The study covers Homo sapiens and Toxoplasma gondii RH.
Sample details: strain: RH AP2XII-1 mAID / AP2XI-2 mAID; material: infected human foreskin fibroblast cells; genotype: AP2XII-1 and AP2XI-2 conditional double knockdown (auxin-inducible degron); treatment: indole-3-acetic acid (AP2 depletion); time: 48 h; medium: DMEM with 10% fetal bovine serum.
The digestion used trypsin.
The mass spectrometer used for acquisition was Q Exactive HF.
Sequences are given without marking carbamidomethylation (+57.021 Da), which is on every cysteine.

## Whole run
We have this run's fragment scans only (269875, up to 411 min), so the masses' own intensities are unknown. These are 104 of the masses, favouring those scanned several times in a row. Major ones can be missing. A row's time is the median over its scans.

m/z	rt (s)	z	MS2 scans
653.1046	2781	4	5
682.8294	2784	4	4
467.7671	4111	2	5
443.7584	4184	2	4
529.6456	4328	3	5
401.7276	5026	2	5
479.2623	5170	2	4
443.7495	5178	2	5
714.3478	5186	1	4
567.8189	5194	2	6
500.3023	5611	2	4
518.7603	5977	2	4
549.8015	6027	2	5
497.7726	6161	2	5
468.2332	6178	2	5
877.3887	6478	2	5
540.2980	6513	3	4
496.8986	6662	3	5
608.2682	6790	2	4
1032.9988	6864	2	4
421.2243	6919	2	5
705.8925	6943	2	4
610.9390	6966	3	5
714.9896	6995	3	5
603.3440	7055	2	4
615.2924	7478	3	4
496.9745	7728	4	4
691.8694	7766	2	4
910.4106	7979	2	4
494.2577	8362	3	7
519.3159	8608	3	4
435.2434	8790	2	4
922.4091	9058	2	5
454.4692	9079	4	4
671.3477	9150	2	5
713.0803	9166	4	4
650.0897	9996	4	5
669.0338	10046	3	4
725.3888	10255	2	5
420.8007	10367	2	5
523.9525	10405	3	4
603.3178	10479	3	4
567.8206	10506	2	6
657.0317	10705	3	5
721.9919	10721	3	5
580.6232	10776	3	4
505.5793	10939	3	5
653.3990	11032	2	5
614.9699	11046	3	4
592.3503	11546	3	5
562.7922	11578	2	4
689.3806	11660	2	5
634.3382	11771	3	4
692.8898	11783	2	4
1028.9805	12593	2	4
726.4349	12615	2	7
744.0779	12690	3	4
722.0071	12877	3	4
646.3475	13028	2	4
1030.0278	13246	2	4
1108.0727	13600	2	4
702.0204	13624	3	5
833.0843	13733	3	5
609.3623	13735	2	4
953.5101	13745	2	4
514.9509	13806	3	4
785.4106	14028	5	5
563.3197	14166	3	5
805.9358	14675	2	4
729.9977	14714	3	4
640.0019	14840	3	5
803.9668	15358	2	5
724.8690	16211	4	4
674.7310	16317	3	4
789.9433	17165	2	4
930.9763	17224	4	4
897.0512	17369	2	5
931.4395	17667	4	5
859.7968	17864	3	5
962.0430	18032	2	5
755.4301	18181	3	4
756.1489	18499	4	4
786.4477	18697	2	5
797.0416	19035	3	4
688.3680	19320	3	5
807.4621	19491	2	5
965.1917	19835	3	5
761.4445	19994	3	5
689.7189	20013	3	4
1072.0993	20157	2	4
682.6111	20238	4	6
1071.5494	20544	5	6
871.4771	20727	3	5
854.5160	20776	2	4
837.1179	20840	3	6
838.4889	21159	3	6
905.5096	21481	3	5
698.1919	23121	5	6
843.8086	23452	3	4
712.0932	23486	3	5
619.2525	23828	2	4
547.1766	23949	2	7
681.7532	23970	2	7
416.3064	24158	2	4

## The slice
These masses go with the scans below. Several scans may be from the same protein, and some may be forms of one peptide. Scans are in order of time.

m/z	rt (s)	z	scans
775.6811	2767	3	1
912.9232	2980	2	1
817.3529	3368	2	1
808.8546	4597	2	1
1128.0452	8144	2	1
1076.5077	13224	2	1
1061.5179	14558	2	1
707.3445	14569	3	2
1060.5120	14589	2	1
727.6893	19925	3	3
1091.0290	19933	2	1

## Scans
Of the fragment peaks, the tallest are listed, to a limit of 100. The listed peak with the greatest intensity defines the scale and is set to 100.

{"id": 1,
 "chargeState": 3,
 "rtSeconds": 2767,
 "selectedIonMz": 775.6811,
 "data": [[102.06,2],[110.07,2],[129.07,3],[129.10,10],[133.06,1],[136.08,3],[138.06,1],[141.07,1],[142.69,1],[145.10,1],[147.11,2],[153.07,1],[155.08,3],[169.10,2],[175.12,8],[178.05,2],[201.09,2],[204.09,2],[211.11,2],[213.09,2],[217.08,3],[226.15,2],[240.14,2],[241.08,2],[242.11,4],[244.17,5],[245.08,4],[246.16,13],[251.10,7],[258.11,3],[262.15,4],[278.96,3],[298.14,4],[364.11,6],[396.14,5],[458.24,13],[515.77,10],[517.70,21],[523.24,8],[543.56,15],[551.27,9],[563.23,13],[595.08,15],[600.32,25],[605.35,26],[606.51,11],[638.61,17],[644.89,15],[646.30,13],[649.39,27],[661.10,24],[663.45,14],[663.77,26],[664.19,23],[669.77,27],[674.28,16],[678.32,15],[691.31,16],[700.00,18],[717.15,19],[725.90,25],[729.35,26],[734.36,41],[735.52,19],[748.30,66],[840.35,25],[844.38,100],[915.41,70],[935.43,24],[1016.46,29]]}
Peptide candidates:
- LSDPHQAGESEGTTADEAAPDAR | 90%
Matched peaks: 844.38 y8, 915.41 y9, 1016.46 y10, 729.35 y7, 600.32 y6, 935.43 b9, 678.32 b6, 458.24 y4, 246.16 y2, 175.12 y1, 298.14 b3-H2O, 258.11 int(AGE), 240.14 int(AAP), 102.06 immonium E, 110.07 immonium H

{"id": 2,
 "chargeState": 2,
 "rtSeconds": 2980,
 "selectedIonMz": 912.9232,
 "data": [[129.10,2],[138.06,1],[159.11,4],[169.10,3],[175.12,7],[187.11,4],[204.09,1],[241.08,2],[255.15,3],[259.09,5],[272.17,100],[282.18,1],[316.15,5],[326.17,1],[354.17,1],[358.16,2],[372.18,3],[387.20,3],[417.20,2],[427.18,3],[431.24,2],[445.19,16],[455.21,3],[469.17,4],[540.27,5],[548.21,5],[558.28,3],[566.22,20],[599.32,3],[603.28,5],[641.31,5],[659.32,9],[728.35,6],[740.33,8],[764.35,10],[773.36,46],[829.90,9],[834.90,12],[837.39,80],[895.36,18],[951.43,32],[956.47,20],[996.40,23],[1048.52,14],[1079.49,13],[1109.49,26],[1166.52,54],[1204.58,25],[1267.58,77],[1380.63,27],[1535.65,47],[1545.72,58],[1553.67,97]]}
Peptide candidates:
- SVEELTSQNPHTDDPR | 99%
Matched peaks: 272.17 y2, 1553.67 b14, 837.39 y7, 1267.58 y11, 1166.52 y10, 1535.65 b14-H2O, 951.43 y8, 566.22 int(PHTDD), 445.19 b4, 1079.49 y9, 659.32 b6, 740.33 y6, 175.12 y1, 728.35 b7-H2O, 259.09 int(EE), 316.15 b3, 641.31 b6-H2O, 540.27 b5-H2O, 603.28 y5, 159.11 a2, 469.17 int(HTDD), 187.11 b2, 558.28 b5, 427.18 b4-H2O, 169.10 b2-H2O, 372.18 int(EEL), 255.15 y2-NH3, 387.20 y3, 241.08 int(EE-H2O), 417.20 a4, 358.16 int(VEE), 354.17 int(EEL-H2O)

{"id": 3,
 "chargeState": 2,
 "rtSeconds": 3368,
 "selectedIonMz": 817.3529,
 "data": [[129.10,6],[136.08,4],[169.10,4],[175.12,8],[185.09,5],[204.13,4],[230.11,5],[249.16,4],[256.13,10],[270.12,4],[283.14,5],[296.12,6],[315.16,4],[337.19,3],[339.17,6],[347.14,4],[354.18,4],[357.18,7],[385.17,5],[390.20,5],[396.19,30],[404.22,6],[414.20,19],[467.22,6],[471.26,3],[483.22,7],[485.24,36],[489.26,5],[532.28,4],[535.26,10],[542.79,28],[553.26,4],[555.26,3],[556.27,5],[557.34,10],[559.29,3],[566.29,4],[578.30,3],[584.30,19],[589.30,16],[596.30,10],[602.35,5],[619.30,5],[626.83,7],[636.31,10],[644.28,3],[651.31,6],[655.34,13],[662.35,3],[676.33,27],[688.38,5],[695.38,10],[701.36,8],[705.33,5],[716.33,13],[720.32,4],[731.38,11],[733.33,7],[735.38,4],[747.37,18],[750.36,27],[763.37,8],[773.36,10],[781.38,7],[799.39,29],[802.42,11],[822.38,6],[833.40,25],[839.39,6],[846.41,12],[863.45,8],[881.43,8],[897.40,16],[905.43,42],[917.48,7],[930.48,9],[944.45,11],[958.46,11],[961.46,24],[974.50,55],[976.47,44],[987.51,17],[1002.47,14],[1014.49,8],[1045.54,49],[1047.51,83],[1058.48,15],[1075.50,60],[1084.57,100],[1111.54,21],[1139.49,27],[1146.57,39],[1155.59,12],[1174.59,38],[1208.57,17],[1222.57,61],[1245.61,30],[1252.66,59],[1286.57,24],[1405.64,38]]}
Peptide candidates:
- SMQFNQM(ox)NTCSLR via the M+1 peak | 80%
Matched peaks: 1222.57 y10-CH4SO, 1075.50 y9-CH4SO, 750.36 y6, 1139.49 y9, 833.40 y7-CH4SO, 961.46 y8-CH4SO, 1286.57 y10, 897.40 y7, 636.31 y5, 535.26 y4, 175.12 y1, 733.33 y6-NH3, 619.30 y5-NH3, 347.14 b3

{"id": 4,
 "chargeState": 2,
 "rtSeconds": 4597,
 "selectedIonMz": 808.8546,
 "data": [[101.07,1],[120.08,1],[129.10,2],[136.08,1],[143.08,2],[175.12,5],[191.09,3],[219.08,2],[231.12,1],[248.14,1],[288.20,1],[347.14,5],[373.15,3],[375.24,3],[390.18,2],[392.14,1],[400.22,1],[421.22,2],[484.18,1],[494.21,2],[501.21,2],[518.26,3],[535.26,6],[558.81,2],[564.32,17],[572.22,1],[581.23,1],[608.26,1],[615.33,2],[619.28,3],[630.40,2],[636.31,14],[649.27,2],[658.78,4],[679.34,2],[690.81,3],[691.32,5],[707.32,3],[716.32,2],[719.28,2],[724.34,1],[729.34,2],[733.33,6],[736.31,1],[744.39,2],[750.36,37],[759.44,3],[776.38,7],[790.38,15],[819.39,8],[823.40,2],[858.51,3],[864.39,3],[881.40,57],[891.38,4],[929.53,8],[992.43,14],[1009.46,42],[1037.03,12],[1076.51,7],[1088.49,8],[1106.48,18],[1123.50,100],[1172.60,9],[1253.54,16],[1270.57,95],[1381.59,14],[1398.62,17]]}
Peptide candidates:
- SMQFNQMNTCSLR | 99%
Matched peaks: 1123.50 y9, 1270.57 y10, 881.40 y7, 1009.46 y8, 750.36 y6, 1106.48 y9-NH3, 1398.62 y11, 1253.54 y10-NH3, 636.31 y5, 992.43 y8-NH3, 1381.59 y11-NH3, 535.26 y4, 733.33 y6-NH3, 175.12 y1, 347.14 b3, 619.28 y5-NH3, 375.24 y3, 191.09 a2, 690.81 y11-H2O^2, 719.28 b6-NH3, 219.08 b2, 494.21 b4, 390.18 int(QFN), 736.31 b6, 608.26 b5, 101.07 immonium Q, 288.20 y2, 120.08 immonium F

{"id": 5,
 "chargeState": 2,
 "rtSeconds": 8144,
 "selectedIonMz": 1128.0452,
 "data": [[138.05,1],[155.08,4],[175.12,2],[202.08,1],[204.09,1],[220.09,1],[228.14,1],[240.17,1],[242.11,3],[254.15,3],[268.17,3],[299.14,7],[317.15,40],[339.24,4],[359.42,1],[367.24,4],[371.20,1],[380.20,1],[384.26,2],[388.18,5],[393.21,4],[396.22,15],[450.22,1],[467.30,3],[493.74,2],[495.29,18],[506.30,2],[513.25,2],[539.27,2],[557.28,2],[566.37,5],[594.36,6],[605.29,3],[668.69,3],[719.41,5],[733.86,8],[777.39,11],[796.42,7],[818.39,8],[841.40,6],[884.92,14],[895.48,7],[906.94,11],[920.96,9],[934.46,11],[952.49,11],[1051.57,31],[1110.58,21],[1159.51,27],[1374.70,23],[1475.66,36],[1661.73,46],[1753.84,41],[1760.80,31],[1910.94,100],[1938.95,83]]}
Peptide candidates:
- VPGLQVWDRPPEYTDGGAPGSG | 99%
Matched peaks: 1910.94 a18, 1938.95 b18, 1661.73 y16, 1753.84 b15, 317.15 y4, 1475.66 y15, 1760.80 y17, 1051.57 b9, 1374.70 b12, 495.29 b5, 396.22 int(PGLQ), 934.46 b17^2, 895.48 b8, 299.14 y4-H2O, 594.36 b6, 566.37 a6, 388.18 y5, 155.08 int(PG), 339.24 a4, 367.24 b4, 268.17 int(PGL), 467.30 a5, 254.15 b3, 242.11 int(PGS), 202.08 y3-H2O, 220.09 y3, 228.14 int(QV)

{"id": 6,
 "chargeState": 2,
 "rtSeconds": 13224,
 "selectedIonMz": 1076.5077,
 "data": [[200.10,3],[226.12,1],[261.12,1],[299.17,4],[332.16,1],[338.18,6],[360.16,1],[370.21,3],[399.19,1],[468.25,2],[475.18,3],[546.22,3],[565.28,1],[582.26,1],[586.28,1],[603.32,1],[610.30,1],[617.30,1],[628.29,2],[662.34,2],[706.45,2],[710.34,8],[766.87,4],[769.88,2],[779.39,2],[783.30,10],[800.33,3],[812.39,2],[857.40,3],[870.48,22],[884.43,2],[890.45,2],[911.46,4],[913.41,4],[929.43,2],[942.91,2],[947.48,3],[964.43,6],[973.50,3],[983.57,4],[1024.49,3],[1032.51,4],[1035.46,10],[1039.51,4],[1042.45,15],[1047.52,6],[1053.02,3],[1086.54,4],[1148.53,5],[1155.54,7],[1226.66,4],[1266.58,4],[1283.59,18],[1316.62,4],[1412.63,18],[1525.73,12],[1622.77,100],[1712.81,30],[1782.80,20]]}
Peptide candidates:
- AQVACPIEQIELW(diox)EDYR | 90%
Matched peaks: 1622.77 y12, 1782.80 y13, 1283.59 y9, 1412.63 y10, 1042.45 y7, 1525.73 y11, 783.30 y5-NH3, 1155.54 y8, 338.18 y2, 913.41 y6, 1266.58 y9-NH3, 299.17 b3, 200.10 b2, 800.33 y5, 370.21 b4, 468.25 int(PIEQ), 332.16 int(LW(diox)), 582.26 y4

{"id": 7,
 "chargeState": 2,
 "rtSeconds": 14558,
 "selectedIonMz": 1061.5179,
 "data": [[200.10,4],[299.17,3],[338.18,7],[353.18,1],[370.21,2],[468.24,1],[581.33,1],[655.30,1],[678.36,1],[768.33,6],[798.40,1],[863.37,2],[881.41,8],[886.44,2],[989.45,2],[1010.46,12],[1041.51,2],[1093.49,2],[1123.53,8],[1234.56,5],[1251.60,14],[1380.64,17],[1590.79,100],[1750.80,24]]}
Peptide candidates:
- AQVACPIEQIELWEDYR via the M+2 peak | 99%
Matched peaks: 1590.79 y12, 1750.80 y13, 1380.64 y10, 1251.60 y9, 1010.46 y7, 1123.53 y8, 881.41 y6, 338.18 y2, 768.33 y5, 1234.56 y9-NH3, 200.10 b2, 299.17 b3, 370.21 b4, 468.24 int(PIEQ), 581.33 int(PIEQI), 353.18 b4-NH3

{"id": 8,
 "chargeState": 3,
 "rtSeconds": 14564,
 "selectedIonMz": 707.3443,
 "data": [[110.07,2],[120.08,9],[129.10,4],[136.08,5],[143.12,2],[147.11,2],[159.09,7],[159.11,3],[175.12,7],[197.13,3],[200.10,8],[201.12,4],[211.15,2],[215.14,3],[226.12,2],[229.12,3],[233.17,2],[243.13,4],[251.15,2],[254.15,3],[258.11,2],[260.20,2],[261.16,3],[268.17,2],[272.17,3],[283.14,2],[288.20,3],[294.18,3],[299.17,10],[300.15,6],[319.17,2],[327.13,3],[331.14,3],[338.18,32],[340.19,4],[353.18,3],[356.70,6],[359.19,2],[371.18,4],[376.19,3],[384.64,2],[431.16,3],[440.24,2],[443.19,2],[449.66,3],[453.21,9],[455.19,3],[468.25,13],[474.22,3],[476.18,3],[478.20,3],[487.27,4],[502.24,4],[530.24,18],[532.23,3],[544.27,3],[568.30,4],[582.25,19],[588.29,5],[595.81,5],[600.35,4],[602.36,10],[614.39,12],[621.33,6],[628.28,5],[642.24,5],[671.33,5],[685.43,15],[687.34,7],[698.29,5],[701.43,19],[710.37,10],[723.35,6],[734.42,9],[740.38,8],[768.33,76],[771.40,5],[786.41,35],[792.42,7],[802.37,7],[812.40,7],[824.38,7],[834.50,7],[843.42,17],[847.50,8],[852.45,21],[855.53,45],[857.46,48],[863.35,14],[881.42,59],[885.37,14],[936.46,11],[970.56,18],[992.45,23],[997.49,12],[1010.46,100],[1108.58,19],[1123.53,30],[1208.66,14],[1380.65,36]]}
Compared with scan 6, the neutral mass is about 31.99 Da lighter. Recurring here: scan 6's b2, b3, y2 and y4. Moved by the same mass: scan 6's y5 to 768.33, y6 to 881.42, y7 to 1010.46, y8 to 1123.53, y10 to 1380.65.
Peptide candidates:
- AQVACPIEQIELWEDYR | 99%
Matched peaks: 1010.46 y7, 768.33 y5, 881.42 y6, 1380.65 y10, 338.18 y2, 1123.53 y8, 992.45 y7-H2O, 582.25 y4, 530.24 b5, 468.25 int(PIEQ), 997.49 b9, 299.17 b3, 710.37 int(PIEQIE), 453.21 y3, 740.38 b7, 200.10 b2, 175.12 y1, 159.09 immonium W, 723.35 b7-NH3, 136.08 immonium Y, 340.19 int(PIE), 371.18 int(CPI), 243.13 int(IE), 353.18 b4-NH3, 215.14 int(IE-CO), 331.14 int(VAC), 211.15 int(PI), 258.11 int(EQ)

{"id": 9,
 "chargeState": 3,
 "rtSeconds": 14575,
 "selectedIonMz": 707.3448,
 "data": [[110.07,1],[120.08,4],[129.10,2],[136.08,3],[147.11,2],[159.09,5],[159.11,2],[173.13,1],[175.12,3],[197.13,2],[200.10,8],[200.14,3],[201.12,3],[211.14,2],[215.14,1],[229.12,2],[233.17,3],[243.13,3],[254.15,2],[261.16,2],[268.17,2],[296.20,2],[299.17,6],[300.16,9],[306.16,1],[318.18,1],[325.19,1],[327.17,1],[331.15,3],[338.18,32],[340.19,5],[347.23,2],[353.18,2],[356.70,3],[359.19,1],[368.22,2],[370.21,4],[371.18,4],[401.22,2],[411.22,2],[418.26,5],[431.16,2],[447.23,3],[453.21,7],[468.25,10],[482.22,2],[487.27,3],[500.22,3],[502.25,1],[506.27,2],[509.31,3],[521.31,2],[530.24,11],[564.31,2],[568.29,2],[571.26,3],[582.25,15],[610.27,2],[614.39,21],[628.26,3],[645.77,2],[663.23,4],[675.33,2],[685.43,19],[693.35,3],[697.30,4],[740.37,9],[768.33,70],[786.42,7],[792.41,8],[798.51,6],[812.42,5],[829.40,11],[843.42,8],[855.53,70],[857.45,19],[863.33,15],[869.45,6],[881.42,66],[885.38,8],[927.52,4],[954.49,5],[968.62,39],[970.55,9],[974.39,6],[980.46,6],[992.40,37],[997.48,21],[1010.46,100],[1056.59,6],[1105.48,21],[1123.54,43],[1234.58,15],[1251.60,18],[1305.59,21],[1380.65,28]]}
The same precursor as scan 8 and at about the same time. Shared peaks include that scan's y2, y3, y4, y5, y6, y7, y8 and y10.
Peptide candidates:
- AQVACPIEQIELWEDYR | 99%
Matched peaks: 1010.46 y7, 768.33 y5, 881.42 y6, 1123.54 y8, 338.18 y2, 1380.65 y10, 997.48 b9, 1251.60 y9, 1234.58 y9-NH3, 582.25 y4, 530.24 b5, 468.25 int(PIEQ), 740.37 b7, 200.10 b2, 453.21 y3, 980.46 b9-NH3, 299.17 b3, 340.19 int(PIE), 159.09 immonium W, 370.21 b4, 175.12 y1, 243.13 int(IE), 500.22 int(CPIE), 136.08 immonium Y, 331.15 int(VAC), 610.27 b6-NH3, 211.14 int(PI), 353.18 b4-NH3, 215.14 int(IE-CO)

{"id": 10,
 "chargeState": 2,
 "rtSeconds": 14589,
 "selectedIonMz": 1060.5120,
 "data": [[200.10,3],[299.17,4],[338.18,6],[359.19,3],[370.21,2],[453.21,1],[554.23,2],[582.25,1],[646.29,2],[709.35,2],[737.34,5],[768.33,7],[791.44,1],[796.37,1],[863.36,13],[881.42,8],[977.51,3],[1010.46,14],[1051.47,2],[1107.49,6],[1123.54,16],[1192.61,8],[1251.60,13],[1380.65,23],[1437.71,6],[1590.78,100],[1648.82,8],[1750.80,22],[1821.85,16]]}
The same neutral mass as scan 8, in a different charge state and at about the same time. Shared peaks include scan 8's y2, y3, y4, y5, y6, y7, y8 and y10.
Peptide candidates:
- AQVACPIEQIELWEDYR | 99%
Matched peaks: 1590.78 y12, 1380.65 y10, 1750.80 y13, 1821.85 y14, 1123.54 y8, 1010.46 y7, 1251.60 y9, 881.42 y6, 768.33 y5, 338.18 y2, 299.17 b3, 200.10 b2, 370.21 b4, 453.21 y3, 582.25 y4

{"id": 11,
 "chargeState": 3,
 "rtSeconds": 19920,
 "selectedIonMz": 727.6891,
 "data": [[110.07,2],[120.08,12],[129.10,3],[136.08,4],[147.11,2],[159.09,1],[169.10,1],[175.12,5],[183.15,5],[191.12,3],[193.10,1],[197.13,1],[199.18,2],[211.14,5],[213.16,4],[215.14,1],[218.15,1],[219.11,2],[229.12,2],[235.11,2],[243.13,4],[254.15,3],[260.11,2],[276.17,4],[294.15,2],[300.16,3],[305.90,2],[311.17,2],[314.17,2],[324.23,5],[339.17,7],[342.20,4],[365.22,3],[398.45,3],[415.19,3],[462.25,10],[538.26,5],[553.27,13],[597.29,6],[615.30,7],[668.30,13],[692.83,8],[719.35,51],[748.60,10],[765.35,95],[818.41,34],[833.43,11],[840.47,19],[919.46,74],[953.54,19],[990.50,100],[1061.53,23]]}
Peptide candidates:
- ENLEAYVAETAATVQEWTR | 90%
Matched peaks: 990.50 y8, 919.46 y7, 719.35 y5, 818.41 y6, 1061.53 y9, 462.25 y3, 339.17 b3-H2O, 175.12 y1, 136.08 immonium Y, 243.13 int(LE), 276.17 y2, 300.16 int(VAE), 314.17 int(LEA), 235.11 int(AY), 215.14 int(LE-CO), 159.09 immonium W

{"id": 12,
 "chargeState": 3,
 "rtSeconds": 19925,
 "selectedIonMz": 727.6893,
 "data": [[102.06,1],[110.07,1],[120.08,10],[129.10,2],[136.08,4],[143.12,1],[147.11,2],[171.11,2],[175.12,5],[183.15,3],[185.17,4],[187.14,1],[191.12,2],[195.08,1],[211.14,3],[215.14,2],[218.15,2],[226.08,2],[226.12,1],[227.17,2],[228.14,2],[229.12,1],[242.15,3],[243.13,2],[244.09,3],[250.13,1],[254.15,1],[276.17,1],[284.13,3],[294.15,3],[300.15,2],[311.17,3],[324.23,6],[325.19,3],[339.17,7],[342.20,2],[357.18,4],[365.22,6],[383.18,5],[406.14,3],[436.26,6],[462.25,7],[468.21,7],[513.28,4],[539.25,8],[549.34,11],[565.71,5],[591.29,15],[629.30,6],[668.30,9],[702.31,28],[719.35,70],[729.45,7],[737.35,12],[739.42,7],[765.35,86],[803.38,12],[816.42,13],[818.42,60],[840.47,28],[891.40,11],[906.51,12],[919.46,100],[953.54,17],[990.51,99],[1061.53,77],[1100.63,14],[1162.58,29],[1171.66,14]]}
The same precursor as scan 11 and at about the same time. Shared peaks include scan 11's y1, y2, y3, y5, y6, y7, y8 and y9.
Peptide candidates:
- ENLEAYVAETAATVQEWTR | 99%
Matched peaks: 919.46 y7, 990.51 y8, 1061.53 y9, 719.35 y5, 818.42 y6, 1162.58 y10, 702.31 b6-H2O, 591.29 y4, 539.25 b5-H2O, 462.25 y3, 339.17 b3-H2O, 468.21 b4-H2O, 175.12 y1, 136.08 immonium Y, 357.18 b3, 244.09 b2, 243.13 int(LE), 226.08 b2-H2O, 228.14 int(NL), 215.14 int(LE-CO), 171.11 int(VA), 276.17 y2, 143.12 int(VA-CO), 102.06 a1

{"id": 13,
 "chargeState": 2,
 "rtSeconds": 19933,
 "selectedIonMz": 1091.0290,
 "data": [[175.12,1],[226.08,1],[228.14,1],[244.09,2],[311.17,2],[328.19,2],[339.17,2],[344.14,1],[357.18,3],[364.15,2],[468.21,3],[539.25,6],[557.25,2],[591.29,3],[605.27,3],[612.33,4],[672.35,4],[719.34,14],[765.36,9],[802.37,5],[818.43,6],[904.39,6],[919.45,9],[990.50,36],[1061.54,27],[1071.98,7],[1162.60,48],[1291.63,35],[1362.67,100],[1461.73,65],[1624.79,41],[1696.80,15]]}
The same neutral mass as scan 11, in a different charge state and at about the same time. The peaks in common include scan 11's y1, y5, y6, y7, y8 and y9.
Peptide candidates:
- ENLEAYVAETAATVQEWTR | 99%
Matched peaks: 1362.67 y12, 1461.73 y13, 1162.60 y10, 1624.79 y14, 990.50 y8, 1291.63 y11, 1061.54 y9, 719.34 y5, 919.45 y7, 818.43 y6, 539.25 b5-H2O, 802.37 b7-NH3, 591.29 y4, 357.18 b3, 468.21 b4-H2O, 364.15 int(EAY), 557.25 b5, 339.17 b3-H2O, 244.09 b2, 226.08 b2-H2O, 175.12 y1, 228.14 int(NL)

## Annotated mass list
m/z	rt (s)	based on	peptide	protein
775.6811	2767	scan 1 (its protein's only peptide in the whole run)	LSDPHQAGESEGTTADEAAPDAR	Uncharacterized protein (A0A7J6K427) (rests on one peptide)
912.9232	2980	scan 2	SVEELTSQNPHTDDPR	Cytochrome c oxidase subunit 6B (A0A0F7V4Y2)
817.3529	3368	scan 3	SMQFNQM(ox)NTCSLR via the M+1 peak (uncertain)	Cytochrome c oxidase subunit 6B (A0A0F7V4Y2), if the peptide is right
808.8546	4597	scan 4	SMQFNQMNTCSLR	Cytochrome c oxidase subunit 6B (A0A0F7V4Y2)
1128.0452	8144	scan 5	VPGLQVWDRPPEYTDGGAPGSG	Putative transmembrane protein (B9Q6H9)
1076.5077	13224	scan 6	AQVACPIEQIELW(diox)EDYR	Cytochrome c oxidase subunit 6B (A0A0F7V4Y2)
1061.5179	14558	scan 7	AQVACPIEQIELWEDYR via the M+2 peak	Cytochrome c oxidase subunit 6B (A0A0F7V4Y2)
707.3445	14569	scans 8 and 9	AQVACPIEQIELWEDYR	Cytochrome c oxidase subunit 6B (A0A0F7V4Y2)
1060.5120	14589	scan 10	AQVACPIEQIELWEDYR	Cytochrome c oxidase subunit 6B (A0A0F7V4Y2)
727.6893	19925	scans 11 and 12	ENLEAYVAETAATVQEWTR	Putative transmembrane protein (B9Q6H9)
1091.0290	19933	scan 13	ENLEAYVAETAATVQEWTR	Putative transmembrane protein (B9Q6H9)

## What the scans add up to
- Scans 2, 4, 6, 7, 8, 9 and 10: 3 peptides of Cytochrome c oxidase subunit 6B (BN1205_107860, A0A0F7V4Y2, Toxoplasma gondii). These scans cover residues 102-130 and 155-171 of its 191 residues. Scan 3 may belong here too.
- Scans 5, 11, 12 and 13: 2 peptides of Putative transmembrane protein (BN1205_060200, B9Q6H9, Toxoplasma gondii). These scans cover residues 152-170 and 243-264 of its 264 residues.